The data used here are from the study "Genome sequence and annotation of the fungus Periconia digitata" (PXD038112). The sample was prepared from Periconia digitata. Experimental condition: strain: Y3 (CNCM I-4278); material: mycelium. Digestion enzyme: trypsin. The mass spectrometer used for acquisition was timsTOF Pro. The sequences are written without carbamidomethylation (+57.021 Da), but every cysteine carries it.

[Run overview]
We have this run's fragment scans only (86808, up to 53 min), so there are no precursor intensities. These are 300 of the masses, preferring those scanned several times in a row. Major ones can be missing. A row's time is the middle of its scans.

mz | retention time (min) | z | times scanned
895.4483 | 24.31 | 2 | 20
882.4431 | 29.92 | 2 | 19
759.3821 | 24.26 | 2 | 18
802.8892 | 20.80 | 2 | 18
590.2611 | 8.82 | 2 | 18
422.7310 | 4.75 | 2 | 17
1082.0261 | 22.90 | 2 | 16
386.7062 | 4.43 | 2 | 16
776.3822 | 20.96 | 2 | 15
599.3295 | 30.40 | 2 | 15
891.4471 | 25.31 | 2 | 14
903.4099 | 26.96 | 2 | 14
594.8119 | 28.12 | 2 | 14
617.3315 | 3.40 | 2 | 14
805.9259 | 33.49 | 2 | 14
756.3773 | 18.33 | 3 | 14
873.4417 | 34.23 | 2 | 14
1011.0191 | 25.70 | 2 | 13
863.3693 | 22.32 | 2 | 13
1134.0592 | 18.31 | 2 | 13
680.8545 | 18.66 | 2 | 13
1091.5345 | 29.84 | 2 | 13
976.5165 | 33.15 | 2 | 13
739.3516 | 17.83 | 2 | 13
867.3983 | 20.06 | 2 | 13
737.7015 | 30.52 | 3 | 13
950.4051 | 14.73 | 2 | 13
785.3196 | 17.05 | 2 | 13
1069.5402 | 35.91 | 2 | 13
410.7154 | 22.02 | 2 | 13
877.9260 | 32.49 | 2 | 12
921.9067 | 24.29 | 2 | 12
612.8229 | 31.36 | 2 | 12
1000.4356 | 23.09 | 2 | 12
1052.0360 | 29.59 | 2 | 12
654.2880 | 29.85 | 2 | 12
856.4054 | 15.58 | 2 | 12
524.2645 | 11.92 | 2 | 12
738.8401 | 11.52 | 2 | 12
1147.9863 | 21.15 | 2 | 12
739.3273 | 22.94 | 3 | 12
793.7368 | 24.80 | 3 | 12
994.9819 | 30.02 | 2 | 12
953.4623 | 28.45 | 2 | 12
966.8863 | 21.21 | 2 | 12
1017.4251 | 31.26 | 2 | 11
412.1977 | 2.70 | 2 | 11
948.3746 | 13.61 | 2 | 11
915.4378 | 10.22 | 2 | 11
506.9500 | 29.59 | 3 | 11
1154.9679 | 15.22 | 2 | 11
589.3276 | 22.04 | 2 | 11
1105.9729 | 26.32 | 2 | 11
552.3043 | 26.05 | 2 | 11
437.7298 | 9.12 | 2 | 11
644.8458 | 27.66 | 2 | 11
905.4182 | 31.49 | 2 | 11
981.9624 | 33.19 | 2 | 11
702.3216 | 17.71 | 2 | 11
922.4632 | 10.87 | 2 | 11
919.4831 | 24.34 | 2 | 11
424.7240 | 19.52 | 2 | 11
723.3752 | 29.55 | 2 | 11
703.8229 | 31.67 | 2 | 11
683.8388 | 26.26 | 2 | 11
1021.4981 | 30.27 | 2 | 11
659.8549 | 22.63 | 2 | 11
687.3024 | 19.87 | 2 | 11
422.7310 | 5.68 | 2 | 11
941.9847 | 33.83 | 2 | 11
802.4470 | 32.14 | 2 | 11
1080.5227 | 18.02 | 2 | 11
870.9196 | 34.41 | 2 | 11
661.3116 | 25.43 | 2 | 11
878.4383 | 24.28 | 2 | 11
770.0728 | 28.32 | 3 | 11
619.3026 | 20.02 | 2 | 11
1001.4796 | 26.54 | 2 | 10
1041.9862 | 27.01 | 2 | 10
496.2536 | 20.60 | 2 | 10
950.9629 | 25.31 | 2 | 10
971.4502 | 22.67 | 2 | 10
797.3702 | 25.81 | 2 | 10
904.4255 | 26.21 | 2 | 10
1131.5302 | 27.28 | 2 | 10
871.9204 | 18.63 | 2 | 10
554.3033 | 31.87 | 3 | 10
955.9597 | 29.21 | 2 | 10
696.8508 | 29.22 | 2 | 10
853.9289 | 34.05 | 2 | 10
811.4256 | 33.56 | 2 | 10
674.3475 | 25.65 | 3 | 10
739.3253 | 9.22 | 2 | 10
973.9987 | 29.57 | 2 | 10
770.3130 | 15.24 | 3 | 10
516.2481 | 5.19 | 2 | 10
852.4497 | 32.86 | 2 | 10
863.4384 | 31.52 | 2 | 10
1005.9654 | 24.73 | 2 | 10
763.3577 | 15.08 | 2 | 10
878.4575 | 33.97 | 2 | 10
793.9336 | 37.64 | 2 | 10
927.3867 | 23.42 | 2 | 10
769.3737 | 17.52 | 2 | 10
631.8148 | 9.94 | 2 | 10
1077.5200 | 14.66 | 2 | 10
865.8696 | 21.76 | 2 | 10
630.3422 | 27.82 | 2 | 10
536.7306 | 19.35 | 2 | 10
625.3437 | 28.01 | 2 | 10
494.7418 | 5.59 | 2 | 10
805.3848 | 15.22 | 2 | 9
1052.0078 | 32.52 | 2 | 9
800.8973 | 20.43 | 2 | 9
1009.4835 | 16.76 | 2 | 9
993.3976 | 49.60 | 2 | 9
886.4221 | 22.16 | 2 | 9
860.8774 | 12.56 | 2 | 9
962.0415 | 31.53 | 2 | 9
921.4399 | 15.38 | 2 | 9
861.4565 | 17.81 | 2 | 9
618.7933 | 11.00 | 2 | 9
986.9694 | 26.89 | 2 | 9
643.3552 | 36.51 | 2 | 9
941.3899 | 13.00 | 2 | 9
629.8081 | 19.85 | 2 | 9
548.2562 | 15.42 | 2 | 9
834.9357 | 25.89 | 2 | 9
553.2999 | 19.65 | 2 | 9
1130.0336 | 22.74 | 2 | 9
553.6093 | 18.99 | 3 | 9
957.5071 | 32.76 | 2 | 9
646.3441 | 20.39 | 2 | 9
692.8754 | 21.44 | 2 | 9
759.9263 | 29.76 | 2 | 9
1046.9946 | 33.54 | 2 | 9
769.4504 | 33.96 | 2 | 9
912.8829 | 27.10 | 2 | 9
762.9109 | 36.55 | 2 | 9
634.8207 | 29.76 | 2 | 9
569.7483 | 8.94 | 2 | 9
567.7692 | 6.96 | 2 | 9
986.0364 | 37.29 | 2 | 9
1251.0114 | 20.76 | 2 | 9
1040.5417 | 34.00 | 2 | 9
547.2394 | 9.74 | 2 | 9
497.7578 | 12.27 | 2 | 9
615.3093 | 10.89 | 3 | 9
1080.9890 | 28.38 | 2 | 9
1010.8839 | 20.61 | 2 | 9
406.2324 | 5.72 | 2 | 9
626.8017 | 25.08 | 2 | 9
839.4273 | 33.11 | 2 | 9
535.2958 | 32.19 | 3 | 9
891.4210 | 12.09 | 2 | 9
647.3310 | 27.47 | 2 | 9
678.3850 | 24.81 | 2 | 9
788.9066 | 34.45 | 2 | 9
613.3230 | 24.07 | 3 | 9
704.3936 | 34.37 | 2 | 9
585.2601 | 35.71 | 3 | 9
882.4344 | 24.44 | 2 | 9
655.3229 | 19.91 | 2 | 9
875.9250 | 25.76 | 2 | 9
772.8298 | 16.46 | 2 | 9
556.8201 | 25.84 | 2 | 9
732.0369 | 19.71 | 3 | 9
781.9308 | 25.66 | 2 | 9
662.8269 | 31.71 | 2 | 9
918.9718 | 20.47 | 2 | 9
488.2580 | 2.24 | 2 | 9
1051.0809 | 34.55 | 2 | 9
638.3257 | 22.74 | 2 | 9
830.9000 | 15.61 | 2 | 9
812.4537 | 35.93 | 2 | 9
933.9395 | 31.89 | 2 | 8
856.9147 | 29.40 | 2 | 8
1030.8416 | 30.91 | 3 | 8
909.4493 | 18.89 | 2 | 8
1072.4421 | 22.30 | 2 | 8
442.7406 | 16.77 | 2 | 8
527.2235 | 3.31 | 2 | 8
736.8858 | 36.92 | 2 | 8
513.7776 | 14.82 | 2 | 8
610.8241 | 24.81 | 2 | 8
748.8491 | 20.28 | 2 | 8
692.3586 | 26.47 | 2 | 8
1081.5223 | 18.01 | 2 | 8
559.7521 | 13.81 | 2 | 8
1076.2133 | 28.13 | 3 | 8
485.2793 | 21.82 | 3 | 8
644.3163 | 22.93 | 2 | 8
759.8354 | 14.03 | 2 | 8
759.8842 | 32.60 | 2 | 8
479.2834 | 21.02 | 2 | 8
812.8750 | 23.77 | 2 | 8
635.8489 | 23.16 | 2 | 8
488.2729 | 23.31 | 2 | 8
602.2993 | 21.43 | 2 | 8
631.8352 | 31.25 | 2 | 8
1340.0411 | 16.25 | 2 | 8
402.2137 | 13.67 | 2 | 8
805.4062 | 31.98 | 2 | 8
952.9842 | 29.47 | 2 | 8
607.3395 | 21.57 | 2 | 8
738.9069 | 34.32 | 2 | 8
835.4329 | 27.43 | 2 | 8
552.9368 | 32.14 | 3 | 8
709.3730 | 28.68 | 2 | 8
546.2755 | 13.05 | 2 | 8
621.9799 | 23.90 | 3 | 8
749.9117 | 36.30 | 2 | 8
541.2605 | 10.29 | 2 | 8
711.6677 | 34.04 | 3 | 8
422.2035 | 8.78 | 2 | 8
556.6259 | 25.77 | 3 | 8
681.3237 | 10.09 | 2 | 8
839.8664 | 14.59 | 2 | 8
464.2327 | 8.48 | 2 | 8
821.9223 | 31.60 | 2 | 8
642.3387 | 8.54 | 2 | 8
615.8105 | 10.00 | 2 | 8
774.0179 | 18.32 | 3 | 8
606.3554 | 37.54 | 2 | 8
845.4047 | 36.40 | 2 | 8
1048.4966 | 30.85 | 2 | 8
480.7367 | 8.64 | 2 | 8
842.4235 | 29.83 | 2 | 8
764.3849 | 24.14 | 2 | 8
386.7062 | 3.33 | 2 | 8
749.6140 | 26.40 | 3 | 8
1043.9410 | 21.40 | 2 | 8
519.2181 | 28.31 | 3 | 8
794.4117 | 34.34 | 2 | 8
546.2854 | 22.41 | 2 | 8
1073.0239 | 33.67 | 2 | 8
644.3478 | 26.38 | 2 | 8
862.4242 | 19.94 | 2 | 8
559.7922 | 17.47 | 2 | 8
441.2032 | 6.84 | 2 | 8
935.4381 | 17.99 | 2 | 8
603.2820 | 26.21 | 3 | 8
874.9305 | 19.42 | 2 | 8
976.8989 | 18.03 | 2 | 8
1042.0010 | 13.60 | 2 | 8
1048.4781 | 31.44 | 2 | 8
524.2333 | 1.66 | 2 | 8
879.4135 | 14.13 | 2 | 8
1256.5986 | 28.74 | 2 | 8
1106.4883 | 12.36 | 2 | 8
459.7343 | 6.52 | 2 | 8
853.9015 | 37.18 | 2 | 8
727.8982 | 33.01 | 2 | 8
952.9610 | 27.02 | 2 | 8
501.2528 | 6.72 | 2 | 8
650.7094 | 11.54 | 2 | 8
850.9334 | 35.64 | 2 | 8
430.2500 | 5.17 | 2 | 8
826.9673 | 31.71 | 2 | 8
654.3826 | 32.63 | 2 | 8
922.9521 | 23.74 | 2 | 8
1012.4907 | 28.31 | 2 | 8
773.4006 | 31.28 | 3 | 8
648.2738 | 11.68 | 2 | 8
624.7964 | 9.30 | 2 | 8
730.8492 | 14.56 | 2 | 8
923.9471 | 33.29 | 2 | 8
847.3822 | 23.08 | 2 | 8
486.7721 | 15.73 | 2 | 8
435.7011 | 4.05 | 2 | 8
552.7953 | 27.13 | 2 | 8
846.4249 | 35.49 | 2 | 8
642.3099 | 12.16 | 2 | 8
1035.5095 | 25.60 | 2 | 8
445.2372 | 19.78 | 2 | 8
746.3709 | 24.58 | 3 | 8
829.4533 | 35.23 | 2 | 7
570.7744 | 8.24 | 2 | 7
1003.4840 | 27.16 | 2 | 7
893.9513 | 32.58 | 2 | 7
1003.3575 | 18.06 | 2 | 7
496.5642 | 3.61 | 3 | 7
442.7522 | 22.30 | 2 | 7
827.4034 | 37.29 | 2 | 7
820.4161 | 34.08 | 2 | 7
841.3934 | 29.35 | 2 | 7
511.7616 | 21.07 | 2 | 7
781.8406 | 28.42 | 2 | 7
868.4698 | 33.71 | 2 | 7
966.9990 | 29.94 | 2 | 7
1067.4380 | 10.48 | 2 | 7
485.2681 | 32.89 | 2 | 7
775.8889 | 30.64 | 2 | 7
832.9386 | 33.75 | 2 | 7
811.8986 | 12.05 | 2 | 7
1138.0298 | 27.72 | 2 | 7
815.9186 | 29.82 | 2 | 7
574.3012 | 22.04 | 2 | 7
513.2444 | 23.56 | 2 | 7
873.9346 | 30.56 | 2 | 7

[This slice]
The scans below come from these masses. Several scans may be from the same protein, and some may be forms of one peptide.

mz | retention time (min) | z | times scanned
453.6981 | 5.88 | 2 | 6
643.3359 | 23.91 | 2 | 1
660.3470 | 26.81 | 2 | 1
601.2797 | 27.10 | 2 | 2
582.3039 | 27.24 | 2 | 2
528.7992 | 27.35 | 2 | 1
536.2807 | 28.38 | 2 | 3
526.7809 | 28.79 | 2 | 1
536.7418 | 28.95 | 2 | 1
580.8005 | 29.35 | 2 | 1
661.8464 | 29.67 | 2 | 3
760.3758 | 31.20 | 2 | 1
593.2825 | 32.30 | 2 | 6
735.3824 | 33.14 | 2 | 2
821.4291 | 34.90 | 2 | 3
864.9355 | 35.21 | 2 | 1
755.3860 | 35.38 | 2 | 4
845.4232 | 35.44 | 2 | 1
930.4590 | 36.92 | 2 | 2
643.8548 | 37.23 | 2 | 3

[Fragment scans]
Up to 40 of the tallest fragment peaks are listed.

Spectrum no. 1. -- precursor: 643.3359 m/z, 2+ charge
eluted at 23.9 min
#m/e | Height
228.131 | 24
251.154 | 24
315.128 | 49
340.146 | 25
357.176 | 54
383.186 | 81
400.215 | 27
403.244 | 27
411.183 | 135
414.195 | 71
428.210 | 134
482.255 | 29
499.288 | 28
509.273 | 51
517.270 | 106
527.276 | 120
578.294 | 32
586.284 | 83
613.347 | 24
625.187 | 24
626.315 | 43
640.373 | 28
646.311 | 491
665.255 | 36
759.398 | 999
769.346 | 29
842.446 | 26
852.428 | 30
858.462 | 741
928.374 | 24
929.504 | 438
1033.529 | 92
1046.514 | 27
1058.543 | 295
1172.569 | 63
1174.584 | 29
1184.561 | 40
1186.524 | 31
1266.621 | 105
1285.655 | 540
Explained peaks:
y4 517.270
y5 646.311
y6 759.398
y7 858.462
y8 929.504
y9 1058.543
y10 1172.569
b2 228.131
b3 357.176
b4 428.210
b5 527.276
b6 640.373
y10-NH3 2+ 578.294
b3-NH3 340.146
b4-NH3 411.183
b5-H2O 509.273
a4 400.215
a5 499.288
internal-NEA 315.128
internal-NEAV 414.195
Likeliest peptide: LNEAVLEDVQR (0.99)
Protein: NADP-dependent oxidoreductase domain-containing protein (PDIGIT_LOCUS2551, A0A9W4U441)

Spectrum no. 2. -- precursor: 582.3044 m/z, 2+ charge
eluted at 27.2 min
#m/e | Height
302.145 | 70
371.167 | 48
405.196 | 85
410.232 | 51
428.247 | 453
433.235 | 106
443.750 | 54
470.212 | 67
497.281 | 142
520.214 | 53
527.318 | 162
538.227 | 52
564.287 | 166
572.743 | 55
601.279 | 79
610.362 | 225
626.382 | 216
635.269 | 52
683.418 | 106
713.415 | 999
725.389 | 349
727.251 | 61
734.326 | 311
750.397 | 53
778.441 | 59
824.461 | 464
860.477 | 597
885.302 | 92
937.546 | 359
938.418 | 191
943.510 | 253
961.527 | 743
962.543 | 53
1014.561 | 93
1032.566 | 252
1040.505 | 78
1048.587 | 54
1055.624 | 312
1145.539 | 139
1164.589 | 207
Explained peaks:
y4 428.247
y5 527.318
y6 626.382
y7 713.415
y8 860.477
y9 961.527
y10 1032.566
b5 538.227
y4-H2O 410.232
y9-H2O 943.510
y10-H2O 1014.561
b5-H2O 520.214
Likeliest peptide: MATFSVVPSPK (0.99)
Protein: Tubulin beta chain (PDIGIT_LOCUS981, A0A9W4XDQ7)

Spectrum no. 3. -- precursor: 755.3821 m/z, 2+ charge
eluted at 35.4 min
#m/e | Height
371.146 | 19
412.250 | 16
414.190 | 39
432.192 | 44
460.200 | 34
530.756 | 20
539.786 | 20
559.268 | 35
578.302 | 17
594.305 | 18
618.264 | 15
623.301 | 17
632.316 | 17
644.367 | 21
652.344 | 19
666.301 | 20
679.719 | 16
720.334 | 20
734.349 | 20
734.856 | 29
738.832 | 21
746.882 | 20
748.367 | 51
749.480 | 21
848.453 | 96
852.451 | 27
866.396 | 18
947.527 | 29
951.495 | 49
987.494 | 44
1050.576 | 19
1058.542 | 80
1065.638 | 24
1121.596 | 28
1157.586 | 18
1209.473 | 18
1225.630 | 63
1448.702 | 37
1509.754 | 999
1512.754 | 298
Explained peaks:
y6 644.367
y8 848.453
y9 947.527
y10 2+ 539.786
y11 1225.630
b7 866.396
b3-H2O 414.190
prec 1509.754
Likeliest peptide: HFFMVGFAPLTSR (0.90)
Protein: Tubulin beta chain (PDIGIT_LOCUS981, A0A9W4XDQ7)

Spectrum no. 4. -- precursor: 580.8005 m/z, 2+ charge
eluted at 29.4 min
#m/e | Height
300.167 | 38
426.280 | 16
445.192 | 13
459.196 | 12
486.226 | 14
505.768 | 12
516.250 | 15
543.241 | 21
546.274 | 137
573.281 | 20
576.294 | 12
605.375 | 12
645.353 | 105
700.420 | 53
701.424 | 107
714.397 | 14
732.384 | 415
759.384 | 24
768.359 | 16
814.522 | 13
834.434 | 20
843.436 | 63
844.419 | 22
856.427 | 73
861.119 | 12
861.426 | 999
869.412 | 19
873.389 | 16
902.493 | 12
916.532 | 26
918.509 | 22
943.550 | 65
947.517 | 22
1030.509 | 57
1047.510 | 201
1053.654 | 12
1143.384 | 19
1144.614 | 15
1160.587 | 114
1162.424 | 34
Explained peaks:
y4 546.274
y5 645.353
y6 732.384
y7 861.426
y8 1047.510
b2 300.167
b4 516.250
b7 873.389
y7-H2O 843.436
y7-NH3 844.419
prec 1160.587
internal-ESVE 445.192
Likeliest peptide: LWESVEELR (0.99)
Protein: NADP-dependent oxidoreductase domain-containing protein (PDIGIT_LOCUS2551, A0A9W4U441)

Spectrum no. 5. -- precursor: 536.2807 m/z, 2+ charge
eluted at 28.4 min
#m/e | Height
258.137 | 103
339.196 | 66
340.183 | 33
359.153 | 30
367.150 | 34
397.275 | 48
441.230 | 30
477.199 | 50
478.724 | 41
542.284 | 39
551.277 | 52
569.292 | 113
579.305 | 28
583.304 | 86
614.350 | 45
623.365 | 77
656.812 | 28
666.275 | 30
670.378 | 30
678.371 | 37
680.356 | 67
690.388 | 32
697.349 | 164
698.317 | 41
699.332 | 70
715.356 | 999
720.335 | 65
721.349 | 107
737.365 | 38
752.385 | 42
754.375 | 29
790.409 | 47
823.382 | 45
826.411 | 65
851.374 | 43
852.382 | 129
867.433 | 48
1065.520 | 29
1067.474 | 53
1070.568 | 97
Explained peaks:
y6 715.356
b6 583.304
y3-NH3 359.153
y6-H2O 697.349
b4-H2O 339.196
b7-H2O 678.371
internal-PELTQ 569.292
Likeliest peptide: AVSVPELTQQ (0.45)
Protein: Tubulin beta chain (PDIGIT_LOCUS981, A0A9W4XDQ7), if the peptide is right

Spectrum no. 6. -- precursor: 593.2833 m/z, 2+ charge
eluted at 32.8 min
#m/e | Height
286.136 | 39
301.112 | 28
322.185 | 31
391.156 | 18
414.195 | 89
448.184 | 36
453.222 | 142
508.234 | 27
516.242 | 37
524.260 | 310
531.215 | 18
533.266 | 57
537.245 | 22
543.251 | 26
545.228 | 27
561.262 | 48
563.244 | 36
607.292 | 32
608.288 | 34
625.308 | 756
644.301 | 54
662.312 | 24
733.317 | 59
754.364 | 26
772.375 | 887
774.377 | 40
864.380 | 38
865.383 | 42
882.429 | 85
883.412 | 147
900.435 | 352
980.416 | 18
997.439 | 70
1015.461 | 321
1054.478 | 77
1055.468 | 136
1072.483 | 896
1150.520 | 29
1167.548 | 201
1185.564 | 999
Explained peaks:
y2 322.185
y3 453.222
y4 524.260
y5 625.308
y6 772.375
y7 900.435
y8 1015.461
y8 2+ 508.234
y9 1072.483
b3 286.136
b4 414.195
b5 561.262
b6 662.312
b8 864.380
y5-H2O 607.292
y5-NH3 608.288
y6-H2O 754.364
y7-H2O 882.429
y7-NH3 883.412
y8-H2O 997.439
y9-H2O 1054.478
b5-H2O 543.251
b6-H2O 644.301
a5 533.266
prec 1185.564
internal-GDQ 301.112
internal-DQF 391.156
b8 13C 865.383
Likeliest peptide: IGDQFTAMFR (0.99)
Protein: Tubulin beta chain (PDIGIT_LOCUS981, A0A9W4XDQ7)

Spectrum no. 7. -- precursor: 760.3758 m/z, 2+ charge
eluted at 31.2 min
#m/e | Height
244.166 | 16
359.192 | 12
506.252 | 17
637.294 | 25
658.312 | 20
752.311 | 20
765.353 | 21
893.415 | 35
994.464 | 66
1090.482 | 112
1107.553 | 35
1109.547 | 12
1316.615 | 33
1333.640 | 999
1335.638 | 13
Explained peaks:
y2 244.166
y3 359.192
y4 506.252
y5 637.294
y6 765.353
y7 893.415
y8 994.464
y9 1107.553
y11 1333.640
y11-NH3 1316.615
y11-H2O 2+ 658.312
Likeliest peptide: SVPELTQQMFDPK (0.99)
Protein: Tubulin beta chain (PDIGIT_LOCUS981, A0A9W4XDQ7)

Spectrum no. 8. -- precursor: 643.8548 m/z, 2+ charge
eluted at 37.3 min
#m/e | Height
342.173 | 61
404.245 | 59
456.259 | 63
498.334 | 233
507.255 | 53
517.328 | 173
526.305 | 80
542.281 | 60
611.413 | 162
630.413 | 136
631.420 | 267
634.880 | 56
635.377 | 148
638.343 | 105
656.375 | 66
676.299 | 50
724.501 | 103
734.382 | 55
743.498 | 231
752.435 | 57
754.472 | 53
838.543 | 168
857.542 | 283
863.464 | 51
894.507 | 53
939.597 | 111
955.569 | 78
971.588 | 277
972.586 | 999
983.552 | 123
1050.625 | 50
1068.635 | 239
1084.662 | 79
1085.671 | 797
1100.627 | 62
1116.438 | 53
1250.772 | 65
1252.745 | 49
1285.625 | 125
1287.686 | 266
Explained peaks:
y4 498.334
y5 611.413
y6 724.501
y7 838.543
y8 939.597
y9 1068.635
b6 676.299
y9-H2O 1050.625
y9-NH3 2+ 526.305
Likeliest peptide: SMETNLLPLLR (0.99)
Protein: NADP-dependent oxidoreductase domain-containing protein (PDIGIT_LOCUS2551, A0A9W4U441)
Probably co-isolated: SLINNLIIGVTK/2 at m/z 642.89, with y4 404.245, y5 517.328, y6 630.413, y7 743.498, y8 857.542, y10 1084.662

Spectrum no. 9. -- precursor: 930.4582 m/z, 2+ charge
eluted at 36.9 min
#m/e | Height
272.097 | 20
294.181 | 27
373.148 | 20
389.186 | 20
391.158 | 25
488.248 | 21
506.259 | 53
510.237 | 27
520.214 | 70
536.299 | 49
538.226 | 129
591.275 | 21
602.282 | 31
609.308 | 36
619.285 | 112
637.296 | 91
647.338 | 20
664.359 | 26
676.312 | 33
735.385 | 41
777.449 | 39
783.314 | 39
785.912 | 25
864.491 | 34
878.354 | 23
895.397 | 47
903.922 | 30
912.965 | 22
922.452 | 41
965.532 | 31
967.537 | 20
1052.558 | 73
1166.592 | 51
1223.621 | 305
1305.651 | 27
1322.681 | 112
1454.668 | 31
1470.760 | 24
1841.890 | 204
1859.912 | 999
Explained peaks:
y2 294.181
y4 536.299
y5 664.359
y6 777.449
y7 864.491
y8 965.532
y9 1052.558
y10 1166.592
y11 1223.621
y12 1322.681
y13 2+ 735.385
y14 2+ 785.912
b4 391.158
b5 538.226
b6 637.296
b9 895.397
y5-NH3 647.338
y12-NH3 1305.651
b4-H2O 373.148
b5-H2O 520.214
b6-H2O 619.285
b7-H2O 676.312
b9-NH3 878.354
a5 510.237
a6 609.308
prec 1859.912
Likeliest peptide: MSATFVGNSTSIQELFK (0.99)
Protein: Tubulin beta chain (PDIGIT_LOCUS981, A0A9W4XDQ7)

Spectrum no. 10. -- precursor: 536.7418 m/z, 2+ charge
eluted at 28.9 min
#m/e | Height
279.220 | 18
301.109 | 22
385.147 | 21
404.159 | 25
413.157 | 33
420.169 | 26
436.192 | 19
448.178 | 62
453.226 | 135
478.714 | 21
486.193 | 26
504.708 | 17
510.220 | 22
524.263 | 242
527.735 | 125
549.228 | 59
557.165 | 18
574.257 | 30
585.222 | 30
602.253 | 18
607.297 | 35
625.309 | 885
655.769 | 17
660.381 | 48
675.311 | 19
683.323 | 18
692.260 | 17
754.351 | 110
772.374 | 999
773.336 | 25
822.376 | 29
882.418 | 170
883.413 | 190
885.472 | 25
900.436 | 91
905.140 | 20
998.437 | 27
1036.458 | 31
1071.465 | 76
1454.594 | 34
Relative to scan 6, this peptide measures about 113.08 Da lighter. The peaks in common include that scan's y3, y4, y5, y6 and y7. Shifted by that mass: scan 6's b4 to 301.109 (b3 here), b5 to 448.178 (b4 here), b6 to 549.228 (b5 here).
Explained peaks:
y3 453.226
y4 524.263
y5 625.309
y6 772.374
y7 900.436
b3 301.109
b4 448.178
b5 549.228
y5-H2O 607.297
y7-H2O 882.418
y7-NH3 883.413
y8-NH3 998.437
b6-H2O 602.253
prec-H2O 2+ 527.735
Likeliest peptide: GDQFTAMFR (0.99)
Protein: Tubulin beta chain (PDIGIT_LOCUS981, A0A9W4XDQ7)

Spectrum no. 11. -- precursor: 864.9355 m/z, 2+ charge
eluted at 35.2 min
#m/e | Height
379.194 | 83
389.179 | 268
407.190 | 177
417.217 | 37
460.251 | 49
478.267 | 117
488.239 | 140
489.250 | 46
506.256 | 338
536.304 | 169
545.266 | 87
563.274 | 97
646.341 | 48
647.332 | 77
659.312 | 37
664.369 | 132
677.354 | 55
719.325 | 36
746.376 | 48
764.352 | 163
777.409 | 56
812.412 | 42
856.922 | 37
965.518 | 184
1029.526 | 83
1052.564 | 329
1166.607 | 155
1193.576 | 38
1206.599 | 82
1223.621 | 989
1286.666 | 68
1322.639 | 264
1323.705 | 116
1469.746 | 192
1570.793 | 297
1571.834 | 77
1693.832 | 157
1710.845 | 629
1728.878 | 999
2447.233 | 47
Against scan 9, the neutral mass is about 131.05 Da lighter. Shared peaks include scan 9's y4, y5, y8, y9, y10 and y11. Moved by the same mass: scan 9's b5 to 407.190 (b4 here), b6 to 506.256 (b5 here), b9 to 764.352 (b8 here).
Explained peaks:
y4 536.304
y5 664.369
y8 965.518
y9 1052.564
y10 1166.607
y11 1223.621
y13 1469.746
y14 1570.793
b4 407.190
b5 506.256
b6 563.274
b8 764.352
b12 1193.576
b13 1322.639
y5-H2O 646.341
y5-NH3 647.332
y11-NH3 1206.599
y14-NH3 2+ 777.409
y15-H2O 2+ 812.412
b4-H2O 389.179
b5-H2O 488.239
b6-H2O 545.266
b7-H2O 659.312
a4 379.194
prec 1728.878
Likeliest peptide: SATFVGNSTSIQELFK (0.99)
Protein: Tubulin beta chain (PDIGIT_LOCUS981, A0A9W4XDQ7)

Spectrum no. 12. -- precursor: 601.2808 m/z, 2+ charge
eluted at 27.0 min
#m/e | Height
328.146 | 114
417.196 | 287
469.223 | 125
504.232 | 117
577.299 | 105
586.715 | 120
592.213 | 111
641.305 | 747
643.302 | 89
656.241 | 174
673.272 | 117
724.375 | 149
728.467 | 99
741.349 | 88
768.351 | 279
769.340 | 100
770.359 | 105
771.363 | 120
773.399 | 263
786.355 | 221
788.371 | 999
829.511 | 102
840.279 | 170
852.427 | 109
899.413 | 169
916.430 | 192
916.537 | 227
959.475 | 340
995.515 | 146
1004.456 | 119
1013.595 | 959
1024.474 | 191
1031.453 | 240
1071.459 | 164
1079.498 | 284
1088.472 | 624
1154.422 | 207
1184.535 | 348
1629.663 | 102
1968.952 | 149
Compared with scan 6, this peptide measures about 15.99 Da heavier. Shifted by that mass: that scan's y3 to 469.223, y5 to 641.305, y6 to 788.371, y7 to 916.430, y8 to 1031.453.
Explained peaks:
y3 469.223
y5 641.305
y6 788.371
y7 916.430
y8 1031.453
y9 1088.472
y6-CH4SO 724.375
y6-H2O 770.359
y7-CH4SO 852.427
y7-NH3 899.413
y9-CH4SO 1024.474
y9-NH3 1071.459
Likeliest peptide: IGDQFTAM[Oxidation]FR (0.99)
Protein: Tubulin beta chain (PDIGIT_LOCUS981, A0A9W4XDQ7)

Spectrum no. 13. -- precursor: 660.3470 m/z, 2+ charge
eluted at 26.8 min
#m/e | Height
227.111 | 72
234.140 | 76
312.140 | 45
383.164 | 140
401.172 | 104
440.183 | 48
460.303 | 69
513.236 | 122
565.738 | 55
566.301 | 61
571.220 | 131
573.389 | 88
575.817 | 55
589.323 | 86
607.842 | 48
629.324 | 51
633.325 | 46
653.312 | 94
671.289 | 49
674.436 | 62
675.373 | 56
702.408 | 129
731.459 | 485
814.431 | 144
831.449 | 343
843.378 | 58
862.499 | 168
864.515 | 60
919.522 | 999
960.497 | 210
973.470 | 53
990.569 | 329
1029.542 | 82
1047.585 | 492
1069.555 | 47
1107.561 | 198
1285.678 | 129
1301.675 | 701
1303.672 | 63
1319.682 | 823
Explained peaks:
y2 234.140
y4 460.303
y5 573.389
y6 674.436
y7 731.459
y8 862.499
y9 919.522
y10 990.569
y11 1047.585
b6 401.172
b12 973.470
y12-NH3 2+ 566.301
b6-H2O 383.164
b7-H2O 440.183
b8-H2O 571.220
prec 1319.682
Likeliest peptide: GGGTGAGMGTLLISK (0.99)
Protein: Tubulin beta chain (PDIGIT_LOCUS981, A0A9W4XDQ7)

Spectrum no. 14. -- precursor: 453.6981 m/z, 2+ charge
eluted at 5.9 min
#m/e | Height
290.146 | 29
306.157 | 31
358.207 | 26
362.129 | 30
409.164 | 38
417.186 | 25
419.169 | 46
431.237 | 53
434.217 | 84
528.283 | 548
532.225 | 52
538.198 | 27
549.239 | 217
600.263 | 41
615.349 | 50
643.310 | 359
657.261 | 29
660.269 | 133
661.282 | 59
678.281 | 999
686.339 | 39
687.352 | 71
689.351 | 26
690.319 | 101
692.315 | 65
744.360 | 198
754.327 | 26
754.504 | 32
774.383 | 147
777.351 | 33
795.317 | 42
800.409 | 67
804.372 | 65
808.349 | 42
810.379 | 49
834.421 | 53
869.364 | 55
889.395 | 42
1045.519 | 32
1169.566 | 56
Explained peaks:
y2 306.157
y3 434.217
y4 549.239
y5 678.281
y6 777.351
y3-NH3 417.186
y5-H2O 660.269
Likeliest peptide: EVEDQMR (0.95)
Protein: Tubulin beta chain (PDIGIT_LOCUS981, A0A9W4XDQ7)

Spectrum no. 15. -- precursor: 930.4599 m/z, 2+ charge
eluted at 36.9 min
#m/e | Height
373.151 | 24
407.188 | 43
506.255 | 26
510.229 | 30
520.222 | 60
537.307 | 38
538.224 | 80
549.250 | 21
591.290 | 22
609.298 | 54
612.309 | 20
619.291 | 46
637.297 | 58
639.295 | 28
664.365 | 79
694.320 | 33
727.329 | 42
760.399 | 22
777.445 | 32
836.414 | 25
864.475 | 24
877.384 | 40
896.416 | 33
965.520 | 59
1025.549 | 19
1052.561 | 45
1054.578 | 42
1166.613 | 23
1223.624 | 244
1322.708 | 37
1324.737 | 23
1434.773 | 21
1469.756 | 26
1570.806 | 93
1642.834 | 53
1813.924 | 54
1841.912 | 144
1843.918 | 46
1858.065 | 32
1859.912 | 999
Same precursor as scan 9 and at about the same time. The peaks in common include that scan's y5, y6, y7, y8, y9, y10, y11 and y12.
Explained peaks:
y5 664.365
y6 777.445
y7 864.475
y8 965.520
y9 1052.561
y10 1166.613
y11 1223.624
y11 2+ 612.309
y12 1322.708
y13 1469.756
y14 1570.806
b5 538.224
b6 637.297
b7 694.320
b4-H2O 373.151
b5-H2O 520.222
b6-H2O 619.291
b9-H2O 877.384
prec 1859.912
internal-SATF 407.188
Likeliest peptide: MSATFVGNSTSIQELFK (0.99)
Protein: Tubulin beta chain (PDIGIT_LOCUS981, A0A9W4XDQ7)

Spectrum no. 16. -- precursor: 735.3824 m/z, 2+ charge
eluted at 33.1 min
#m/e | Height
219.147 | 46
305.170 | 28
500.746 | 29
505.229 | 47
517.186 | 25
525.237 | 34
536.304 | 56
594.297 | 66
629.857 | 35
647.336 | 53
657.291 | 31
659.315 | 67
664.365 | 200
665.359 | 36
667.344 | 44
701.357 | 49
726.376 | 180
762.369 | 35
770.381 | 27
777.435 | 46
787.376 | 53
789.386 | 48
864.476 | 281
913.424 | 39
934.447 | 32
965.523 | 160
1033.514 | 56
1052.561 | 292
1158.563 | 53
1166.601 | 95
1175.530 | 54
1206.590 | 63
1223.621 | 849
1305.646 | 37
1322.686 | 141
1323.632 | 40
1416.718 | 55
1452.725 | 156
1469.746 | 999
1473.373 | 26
Relative to scan 11, this peptide measures about 259.11 Da lighter. Shared peaks include that scan's y4, y5, y8, y9, y10 and y11.
Explained peaks:
y4 536.304
y5 664.365
y6 777.435
y7 864.476
y8 965.523
y9 1052.561
y10 1166.601
y11 1223.621
y12 1322.686
b5 505.229
b9 934.447
b12 1323.632
y5-NH3 647.336
y11-NH3 1206.590
b8-NH3 789.386
b11-H2O 1158.563
b12-H2O 1305.646
a2 219.147
prec-H2O 2+ 726.376
prec 1469.746
Likeliest peptide: FVGNSTSIQELFK (0.99)
Protein: Tubulin beta chain (PDIGIT_LOCUS981, A0A9W4XDQ7)

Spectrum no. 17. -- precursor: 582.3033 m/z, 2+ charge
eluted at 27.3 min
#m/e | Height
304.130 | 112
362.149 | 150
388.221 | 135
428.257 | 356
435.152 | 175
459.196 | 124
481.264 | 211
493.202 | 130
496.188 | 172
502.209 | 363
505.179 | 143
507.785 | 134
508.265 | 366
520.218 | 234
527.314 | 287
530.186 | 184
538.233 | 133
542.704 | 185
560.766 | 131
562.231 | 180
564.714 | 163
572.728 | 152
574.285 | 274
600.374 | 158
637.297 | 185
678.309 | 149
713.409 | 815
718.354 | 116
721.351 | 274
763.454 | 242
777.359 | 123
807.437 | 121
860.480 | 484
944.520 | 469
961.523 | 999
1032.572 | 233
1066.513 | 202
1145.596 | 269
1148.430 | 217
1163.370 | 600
The same precursor as scan 2 and at about the same time. The peaks in common include scan 2's b5, y4, y5, y7, y8, y9 and y10.
Explained peaks:
y4 428.257
y5 527.314
y7 713.409
y8 860.480
y9 961.523
y9 2+ 481.264
y10 1032.572
b3 304.130
b5 538.233
b6 637.297
y9-NH3 944.520
y10-H2O 2+ 507.785
y10-NH3 2+ 508.265
b5-H2O 520.218
b7-H2O 718.354
Likeliest peptide: MATFSVVPSPK (0.99)
Protein: Tubulin beta chain (PDIGIT_LOCUS981, A0A9W4XDQ7)

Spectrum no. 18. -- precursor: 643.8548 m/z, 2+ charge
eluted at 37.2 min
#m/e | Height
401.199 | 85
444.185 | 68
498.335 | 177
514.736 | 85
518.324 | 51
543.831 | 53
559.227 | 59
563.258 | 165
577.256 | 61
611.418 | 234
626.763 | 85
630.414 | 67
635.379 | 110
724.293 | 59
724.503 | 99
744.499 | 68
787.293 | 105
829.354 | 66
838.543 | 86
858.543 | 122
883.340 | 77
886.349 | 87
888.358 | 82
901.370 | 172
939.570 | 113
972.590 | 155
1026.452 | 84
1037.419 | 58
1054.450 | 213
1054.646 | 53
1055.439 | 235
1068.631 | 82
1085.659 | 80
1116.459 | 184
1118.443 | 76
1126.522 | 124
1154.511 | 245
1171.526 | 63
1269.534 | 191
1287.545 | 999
The same precursor as scan 8 and at about the same time. Shared peaks include that scan's y4, y5, y6, y7 and y9.
Explained peaks:
y4 498.335
y5 611.418
y6 724.503
y7 838.543
y9 1068.631
Likeliest peptide: SMETNLLPLLR (0.90)
Protein: NADP-dependent oxidoreductase domain-containing protein (PDIGIT_LOCUS2551, A0A9W4U441)

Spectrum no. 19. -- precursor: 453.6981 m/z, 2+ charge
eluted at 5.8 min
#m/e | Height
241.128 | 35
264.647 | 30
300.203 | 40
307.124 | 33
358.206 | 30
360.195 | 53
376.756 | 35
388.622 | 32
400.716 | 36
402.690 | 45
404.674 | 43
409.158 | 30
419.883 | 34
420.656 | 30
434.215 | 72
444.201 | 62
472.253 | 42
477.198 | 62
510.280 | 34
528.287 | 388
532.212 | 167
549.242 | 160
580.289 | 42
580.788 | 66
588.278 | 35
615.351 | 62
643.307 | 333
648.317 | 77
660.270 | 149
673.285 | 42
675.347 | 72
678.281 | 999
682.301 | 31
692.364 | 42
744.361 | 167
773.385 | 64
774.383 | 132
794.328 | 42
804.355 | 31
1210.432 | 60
The same precursor as scan 14 and at about the same time. The peaks in common include that scan's y3, y4 and y5.
Explained peaks:
y3 434.215
y4 549.242
y5 678.281
y4-NH3 532.212
y5-H2O 660.270
Likeliest peptide: EVEDQMR (0.55)
Protein: Tubulin beta chain (PDIGIT_LOCUS981, A0A9W4XDQ7), if the peptide is right

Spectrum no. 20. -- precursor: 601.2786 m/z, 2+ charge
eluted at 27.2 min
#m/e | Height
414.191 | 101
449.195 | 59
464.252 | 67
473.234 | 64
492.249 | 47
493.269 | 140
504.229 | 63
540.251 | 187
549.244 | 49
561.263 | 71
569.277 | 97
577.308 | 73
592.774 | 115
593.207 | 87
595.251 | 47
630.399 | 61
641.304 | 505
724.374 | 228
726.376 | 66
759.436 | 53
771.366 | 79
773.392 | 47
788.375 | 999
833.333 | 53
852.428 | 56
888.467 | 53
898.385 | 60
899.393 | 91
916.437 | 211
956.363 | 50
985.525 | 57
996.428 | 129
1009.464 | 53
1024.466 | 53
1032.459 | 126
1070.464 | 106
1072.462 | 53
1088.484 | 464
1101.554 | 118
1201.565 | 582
The same precursor as scan 12 and at about the same time. The peaks in common include that scan's y5, y6, y7 and y9.
Explained peaks:
y4 540.251
y5 641.304
y6 788.375
y7 916.437
y9 1088.484
b4 414.191
b5 561.263
y5-CH4SO 577.308
y6-CH4SO 724.374
y7-CH4SO 852.428
y7-NH3 899.393
y9-H2O 1070.464
b9-H2O 1009.464
prec-NH3 2+ 592.774
prec 1201.565
Likeliest peptide: IGDQFTAM[Oxidation]FR (0.99)
Protein: Tubulin beta chain (PDIGIT_LOCUS981, A0A9W4XDQ7)

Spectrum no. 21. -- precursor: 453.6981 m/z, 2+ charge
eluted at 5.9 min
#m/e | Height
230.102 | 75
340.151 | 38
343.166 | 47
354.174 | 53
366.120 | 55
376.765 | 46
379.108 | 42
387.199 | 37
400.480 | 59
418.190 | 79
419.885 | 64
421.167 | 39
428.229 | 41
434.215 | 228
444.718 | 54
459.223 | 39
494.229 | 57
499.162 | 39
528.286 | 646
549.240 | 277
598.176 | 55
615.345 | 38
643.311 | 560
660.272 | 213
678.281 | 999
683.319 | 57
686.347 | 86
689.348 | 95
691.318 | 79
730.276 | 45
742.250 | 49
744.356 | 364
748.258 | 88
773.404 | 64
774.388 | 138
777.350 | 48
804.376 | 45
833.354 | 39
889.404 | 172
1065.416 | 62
The same precursor as scan 14 and at about the same time. Shared peaks include that scan's y3, y4, y5 and y6.
Explained peaks:
y3 434.215
y4 549.240
y5 678.281
y6 777.350
y5-H2O 660.272
b3-H2O 340.151
Likeliest peptide: EVEDQMR (0.85)
Protein: Tubulin beta chain (PDIGIT_LOCUS981, A0A9W4XDQ7)

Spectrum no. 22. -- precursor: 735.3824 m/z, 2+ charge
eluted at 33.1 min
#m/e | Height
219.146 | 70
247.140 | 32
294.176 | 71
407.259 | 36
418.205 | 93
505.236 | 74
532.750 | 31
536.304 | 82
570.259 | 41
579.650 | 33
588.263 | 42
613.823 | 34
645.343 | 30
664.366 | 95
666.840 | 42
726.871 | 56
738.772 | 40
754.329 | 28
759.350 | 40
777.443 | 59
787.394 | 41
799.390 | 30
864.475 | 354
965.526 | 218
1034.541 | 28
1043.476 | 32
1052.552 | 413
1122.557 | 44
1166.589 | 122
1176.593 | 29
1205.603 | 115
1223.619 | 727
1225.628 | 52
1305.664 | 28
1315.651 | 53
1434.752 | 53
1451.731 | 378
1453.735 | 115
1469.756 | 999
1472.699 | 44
The same precursor as scan 16 and at about the same time. The peaks in common include that scan's y4, y5, y6, y7, y8, y9, y10 and y11.
Explained peaks:
y2 294.176
y3 407.259
y4 536.304
y5 664.366
y6 777.443
y7 864.475
y8 965.526
y9 1052.552
y10 1166.589
y11 1223.619
b2 247.140
b4 418.205
b5 505.236
b11 1176.593
y9-H2O 1034.541
y11-H2O 1205.603
b6-H2O 588.263
b12-H2O 1305.664
a2 219.146
prec-NH3 2+ 726.871
prec 1469.756
Likeliest peptide: FVGNSTSIQELFK (0.99)
Protein: Tubulin beta chain (PDIGIT_LOCUS981, A0A9W4XDQ7)

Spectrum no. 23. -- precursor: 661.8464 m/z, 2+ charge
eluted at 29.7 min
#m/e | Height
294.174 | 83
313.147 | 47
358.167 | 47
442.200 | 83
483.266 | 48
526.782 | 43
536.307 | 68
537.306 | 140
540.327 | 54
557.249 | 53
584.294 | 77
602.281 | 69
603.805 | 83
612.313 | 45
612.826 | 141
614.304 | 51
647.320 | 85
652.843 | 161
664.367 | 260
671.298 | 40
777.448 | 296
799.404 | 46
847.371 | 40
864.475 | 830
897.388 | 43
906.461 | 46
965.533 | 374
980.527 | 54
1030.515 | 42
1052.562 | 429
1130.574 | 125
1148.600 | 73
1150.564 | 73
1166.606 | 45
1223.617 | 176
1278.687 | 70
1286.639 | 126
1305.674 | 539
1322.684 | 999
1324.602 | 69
Compared with scan 16, this peptide measures about 147.07 Da lighter. Shared peaks include scan 16's y4, y5, y6, y7, y8, y9, y10 and y11. Moved by the same mass: scan 16's b5 to 358.167 (b4 here).
Explained peaks:
y4 536.307
y5 664.367
y6 777.448
y7 864.475
y8 965.533
y8 2+ 483.266
y9 1052.562
y9 2+ 526.782
y10 1166.606
y11 1223.617
y11 2+ 612.313
b4 358.167
y10-H2O 1148.600
y11-NH3 2+ 603.805
b5-NH3 442.200
prec-H2O 2+ 652.843
prec 1322.684
Likeliest peptide: VGNSTSIQELFK (0.99)
Protein: Tubulin beta chain (PDIGIT_LOCUS981, A0A9W4XDQ7)

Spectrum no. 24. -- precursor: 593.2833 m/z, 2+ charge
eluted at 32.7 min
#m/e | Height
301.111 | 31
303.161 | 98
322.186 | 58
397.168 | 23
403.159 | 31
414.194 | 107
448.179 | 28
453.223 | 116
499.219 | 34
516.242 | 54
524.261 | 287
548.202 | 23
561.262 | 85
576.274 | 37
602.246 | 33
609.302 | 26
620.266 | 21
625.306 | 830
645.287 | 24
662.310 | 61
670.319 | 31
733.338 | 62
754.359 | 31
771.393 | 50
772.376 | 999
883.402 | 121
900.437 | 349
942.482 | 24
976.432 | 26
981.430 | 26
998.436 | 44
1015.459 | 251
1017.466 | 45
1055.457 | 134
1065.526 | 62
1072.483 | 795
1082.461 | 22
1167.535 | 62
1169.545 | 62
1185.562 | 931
Same precursor as scan 6 and at about the same time. Recurring here: scan 6's y2, y3, y4, y5, y6, y7, y8 and y9.
Explained peaks:
y2 322.186
y3 453.223
y4 524.261
y5 625.306
y6 772.376
y7 900.437
y8 1015.459
y9 1072.483
b4 414.194
b5 561.262
b6 662.310
b7 733.338
y6-H2O 754.359
y7-NH3 883.402
y8-NH3 998.436
y8-H2O 2+ 499.219
y9-NH3 1055.457
b4-NH3 397.168
b6-NH3 645.287
prec 1185.562
internal-GDQ 301.111
internal-GDQF 448.179
Likeliest peptide: IGDQFTAMFR (0.99)
Protein: Tubulin beta chain (PDIGIT_LOCUS981, A0A9W4XDQ7)

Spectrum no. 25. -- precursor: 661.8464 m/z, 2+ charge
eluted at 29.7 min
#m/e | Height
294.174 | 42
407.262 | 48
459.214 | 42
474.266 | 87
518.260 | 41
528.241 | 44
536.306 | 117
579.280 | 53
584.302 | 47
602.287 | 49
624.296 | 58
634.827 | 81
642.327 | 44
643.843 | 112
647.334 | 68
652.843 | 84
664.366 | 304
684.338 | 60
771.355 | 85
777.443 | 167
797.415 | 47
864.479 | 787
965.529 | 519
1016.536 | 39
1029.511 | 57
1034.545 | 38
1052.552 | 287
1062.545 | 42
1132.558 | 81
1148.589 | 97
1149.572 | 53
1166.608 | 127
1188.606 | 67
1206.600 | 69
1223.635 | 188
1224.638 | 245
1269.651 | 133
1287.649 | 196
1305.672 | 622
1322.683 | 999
Same precursor as scan 23 and at about the same time. Recurring here: that scan's y4, y5, y6, y7, y8, y9, y10 and y11.
Explained peaks:
y3 407.262
y4 536.306
y5 664.366
y6 777.443
y7 864.479
y8 965.529
y9 1052.552
y10 1166.608
y11 1223.635
b5 459.214
b10 1029.511
y5-NH3 647.334
y8-H2O 2+ 474.266
y9-H2O 1034.545
y10-H2O 1148.589
y10-NH3 1149.572
y11-NH3 1206.600
b6-H2O 528.241
prec-H2O 2+ 652.843
prec 1322.683
internal-QELF 518.260
y11 13C 1224.638
Likeliest peptide: VGNSTSIQELFK (0.99)
Protein: Tubulin beta chain (PDIGIT_LOCUS981, A0A9W4XDQ7)

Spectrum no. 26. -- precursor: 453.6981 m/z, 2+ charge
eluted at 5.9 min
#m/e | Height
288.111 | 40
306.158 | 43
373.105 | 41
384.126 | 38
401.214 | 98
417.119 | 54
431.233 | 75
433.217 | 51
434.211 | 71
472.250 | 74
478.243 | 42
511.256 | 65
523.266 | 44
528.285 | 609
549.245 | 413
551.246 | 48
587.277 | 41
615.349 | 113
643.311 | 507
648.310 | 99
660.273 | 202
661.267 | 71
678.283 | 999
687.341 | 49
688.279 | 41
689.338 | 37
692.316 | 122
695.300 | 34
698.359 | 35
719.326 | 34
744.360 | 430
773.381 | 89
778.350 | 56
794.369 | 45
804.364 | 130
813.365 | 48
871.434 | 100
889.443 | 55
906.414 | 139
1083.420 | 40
The same precursor as scan 14 and at about the same time. Shared peaks include scan 14's y2, y3, y4 and y5.
Explained peaks:
y2 306.158
y3 434.211
y4 549.245
y5 678.283
y5-H2O 660.273
y5-NH3 661.267
Likeliest peptide: EVEDQMR (0.80)
Protein: Tubulin beta chain (PDIGIT_LOCUS981, A0A9W4XDQ7), if the peptide is right

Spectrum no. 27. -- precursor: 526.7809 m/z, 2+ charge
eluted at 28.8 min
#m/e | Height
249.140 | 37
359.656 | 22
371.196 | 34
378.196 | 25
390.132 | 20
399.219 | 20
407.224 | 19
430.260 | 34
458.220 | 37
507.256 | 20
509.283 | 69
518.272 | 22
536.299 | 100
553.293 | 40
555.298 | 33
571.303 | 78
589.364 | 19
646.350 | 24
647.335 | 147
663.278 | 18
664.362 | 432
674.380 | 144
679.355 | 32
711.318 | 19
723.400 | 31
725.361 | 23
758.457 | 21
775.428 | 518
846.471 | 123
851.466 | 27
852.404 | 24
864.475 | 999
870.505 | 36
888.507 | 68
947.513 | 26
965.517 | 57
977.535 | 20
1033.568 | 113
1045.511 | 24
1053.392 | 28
Against scan 23, the neutral mass is about 270.13 Da lighter. Recurring here: scan 23's y4, y5, y7 and y8.
Explained peaks:
y4 536.299
y5 664.362
y7 864.475
y8 965.517
y5-H2O 646.350
y5-NH3 647.335
y7-H2O 846.471
y8-H2O 947.513
b4-H2O 371.196
prec-NH3 2+ 518.272
Likeliest peptide: STSIQELFK (0.98)
Protein: Tubulin beta chain (PDIGIT_LOCUS981, A0A9W4XDQ7)

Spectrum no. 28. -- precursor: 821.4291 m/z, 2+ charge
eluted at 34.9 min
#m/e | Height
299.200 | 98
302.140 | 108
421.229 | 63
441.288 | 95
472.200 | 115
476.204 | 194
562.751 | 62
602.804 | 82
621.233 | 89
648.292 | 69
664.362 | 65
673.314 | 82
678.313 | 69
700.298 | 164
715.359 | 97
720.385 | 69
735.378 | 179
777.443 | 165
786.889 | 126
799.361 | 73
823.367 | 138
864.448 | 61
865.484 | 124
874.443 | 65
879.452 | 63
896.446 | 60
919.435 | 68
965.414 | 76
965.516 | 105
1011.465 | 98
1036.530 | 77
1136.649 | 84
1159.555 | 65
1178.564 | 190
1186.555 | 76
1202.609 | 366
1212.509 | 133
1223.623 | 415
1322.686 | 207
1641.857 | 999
Compared with scan 11, the neutral mass is about 87.01 Da lighter. Recurring here: scan 11's y5, y8 and y11.
Explained peaks:
y5 664.362
y6 777.443
y8 965.516
y11 1223.623
y12 1322.686
y13 2+ 735.378
Likeliest peptide: ATFVGNSTSIQELFK (0.90)
Protein: Tubulin beta chain (PDIGIT_LOCUS981, A0A9W4XDQ7)

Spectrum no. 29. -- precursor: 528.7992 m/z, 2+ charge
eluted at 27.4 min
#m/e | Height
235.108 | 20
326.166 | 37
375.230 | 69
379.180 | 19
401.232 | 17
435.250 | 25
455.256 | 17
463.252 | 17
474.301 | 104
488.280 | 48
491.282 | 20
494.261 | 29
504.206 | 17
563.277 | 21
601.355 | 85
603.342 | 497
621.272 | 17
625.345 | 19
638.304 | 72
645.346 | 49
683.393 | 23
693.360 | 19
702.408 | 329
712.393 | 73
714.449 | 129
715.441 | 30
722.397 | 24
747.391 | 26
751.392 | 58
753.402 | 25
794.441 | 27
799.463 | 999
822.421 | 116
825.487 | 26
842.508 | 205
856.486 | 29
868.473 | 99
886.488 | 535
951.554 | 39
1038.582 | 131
Explained peaks:
y3 375.230
y4 474.301
y5 603.342
y6 702.408
y7 799.463
y8 886.488
y8-H2O 868.473
y9-H2O 2+ 491.282
b8-H2O 751.392
internal-PVE 326.166
Likeliest peptide: GLSPVEVSLR (0.99)
Protein: NADP-dependent oxidoreductase domain-containing protein (PDIGIT_LOCUS2551, A0A9W4U441)

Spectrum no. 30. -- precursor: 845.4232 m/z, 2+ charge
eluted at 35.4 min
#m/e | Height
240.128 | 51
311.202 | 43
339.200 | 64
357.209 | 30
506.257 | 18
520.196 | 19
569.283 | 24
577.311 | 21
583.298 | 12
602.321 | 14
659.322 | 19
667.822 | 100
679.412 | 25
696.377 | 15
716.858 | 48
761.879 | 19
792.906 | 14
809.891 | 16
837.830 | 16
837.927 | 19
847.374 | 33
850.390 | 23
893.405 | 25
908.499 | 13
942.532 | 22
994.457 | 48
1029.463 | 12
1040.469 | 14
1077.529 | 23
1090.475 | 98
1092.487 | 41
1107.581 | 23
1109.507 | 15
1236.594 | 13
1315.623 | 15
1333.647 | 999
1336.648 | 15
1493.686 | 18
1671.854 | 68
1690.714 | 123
Relative to scan 7, this peptide measures about 170.09 Da heavier. Recurring here: scan 7's y4, y7, y8 and y11.
Explained peaks:
y4 506.257
y7 893.405
y8 994.457
y10 1236.594
y11 1333.647
y12 2+ 716.858
y14 2+ 809.891
b4 357.209
b6 583.298
b7 696.377
y11-H2O 1315.623
b3-H2O 240.128
b4-H2O 339.200
Likeliest peptide: AVSVPELTQQMFDPK (0.99)
Protein: Tubulin beta chain (PDIGIT_LOCUS981, A0A9W4XDQ7)

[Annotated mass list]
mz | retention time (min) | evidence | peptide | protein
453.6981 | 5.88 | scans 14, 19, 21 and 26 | EVEDQMR | Tubulin beta chain (A0A9W4XDQ7)
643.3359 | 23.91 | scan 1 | LNEAVLEDVQR | NADP-dependent oxidoreductase domain-containing protein (A0A9W4U441)
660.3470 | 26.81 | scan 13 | GGGTGAGMGTLLISK | Tubulin beta chain (A0A9W4XDQ7)
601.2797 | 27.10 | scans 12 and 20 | IGDQFTAM[Oxidation]FR | Tubulin beta chain (A0A9W4XDQ7)
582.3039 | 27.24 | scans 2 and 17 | MATFSVVPSPK | Tubulin beta chain (A0A9W4XDQ7)
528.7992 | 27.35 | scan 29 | GLSPVEVSLR | NADP-dependent oxidoreductase domain-containing protein (A0A9W4U441)
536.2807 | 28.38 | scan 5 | AVSVPELTQQ (only a guess) | Tubulin beta chain (A0A9W4XDQ7), if the peptide is right
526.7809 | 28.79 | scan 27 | STSIQELFK | Tubulin beta chain (A0A9W4XDQ7)
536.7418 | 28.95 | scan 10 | GDQFTAMFR | Tubulin beta chain (A0A9W4XDQ7)
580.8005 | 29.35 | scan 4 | LWESVEELR | NADP-dependent oxidoreductase domain-containing protein (A0A9W4U441)
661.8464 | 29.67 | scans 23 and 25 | VGNSTSIQELFK | Tubulin beta chain (A0A9W4XDQ7)
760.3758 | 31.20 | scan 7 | SVPELTQQMFDPK | Tubulin beta chain (A0A9W4XDQ7)
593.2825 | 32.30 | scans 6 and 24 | IGDQFTAMFR | Tubulin beta chain (A0A9W4XDQ7)
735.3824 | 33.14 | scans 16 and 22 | FVGNSTSIQELFK | Tubulin beta chain (A0A9W4XDQ7)
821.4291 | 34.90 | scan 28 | ATFVGNSTSIQELFK | Tubulin beta chain (A0A9W4XDQ7)
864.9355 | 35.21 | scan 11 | SATFVGNSTSIQELFK | Tubulin beta chain (A0A9W4XDQ7)
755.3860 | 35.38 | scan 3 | HFFMVGFAPLTSR | Tubulin beta chain (A0A9W4XDQ7)
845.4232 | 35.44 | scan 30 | AVSVPELTQQMFDPK | Tubulin beta chain (A0A9W4XDQ7)
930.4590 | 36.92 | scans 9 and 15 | MSATFVGNSTSIQELFK | Tubulin beta chain (A0A9W4XDQ7)
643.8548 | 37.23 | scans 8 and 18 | SMETNLLPLLR | NADP-dependent oxidoreductase domain-containing protein (A0A9W4U441)

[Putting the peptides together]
- Scans 1, 4, 8, 18 and 29: 4 peptides of NADP-dependent oxidoreductase domain-containing protein (PDIGIT_LOCUS2551, A0A9W4U441). These scans cover residues 178-188, 253-262 and 298-317 of its 326 residues.
- Scans 2, 3, 6, 7, 9, 10, 11, 12, 13, 14, 15, 16, 17, 20, 21, 22, 23, 24, 25, 27, 28 and 30: 14 peptides of Tubulin beta chain (PDIGIT_LOCUS981, A0A9W4XDQ7). These scans cover residues 200-214, 224-234, 324-336, 343-357, 385-391, 423-439 and 441-450 of its 507 residues. Scans 5, 19 and 26 may belong here too.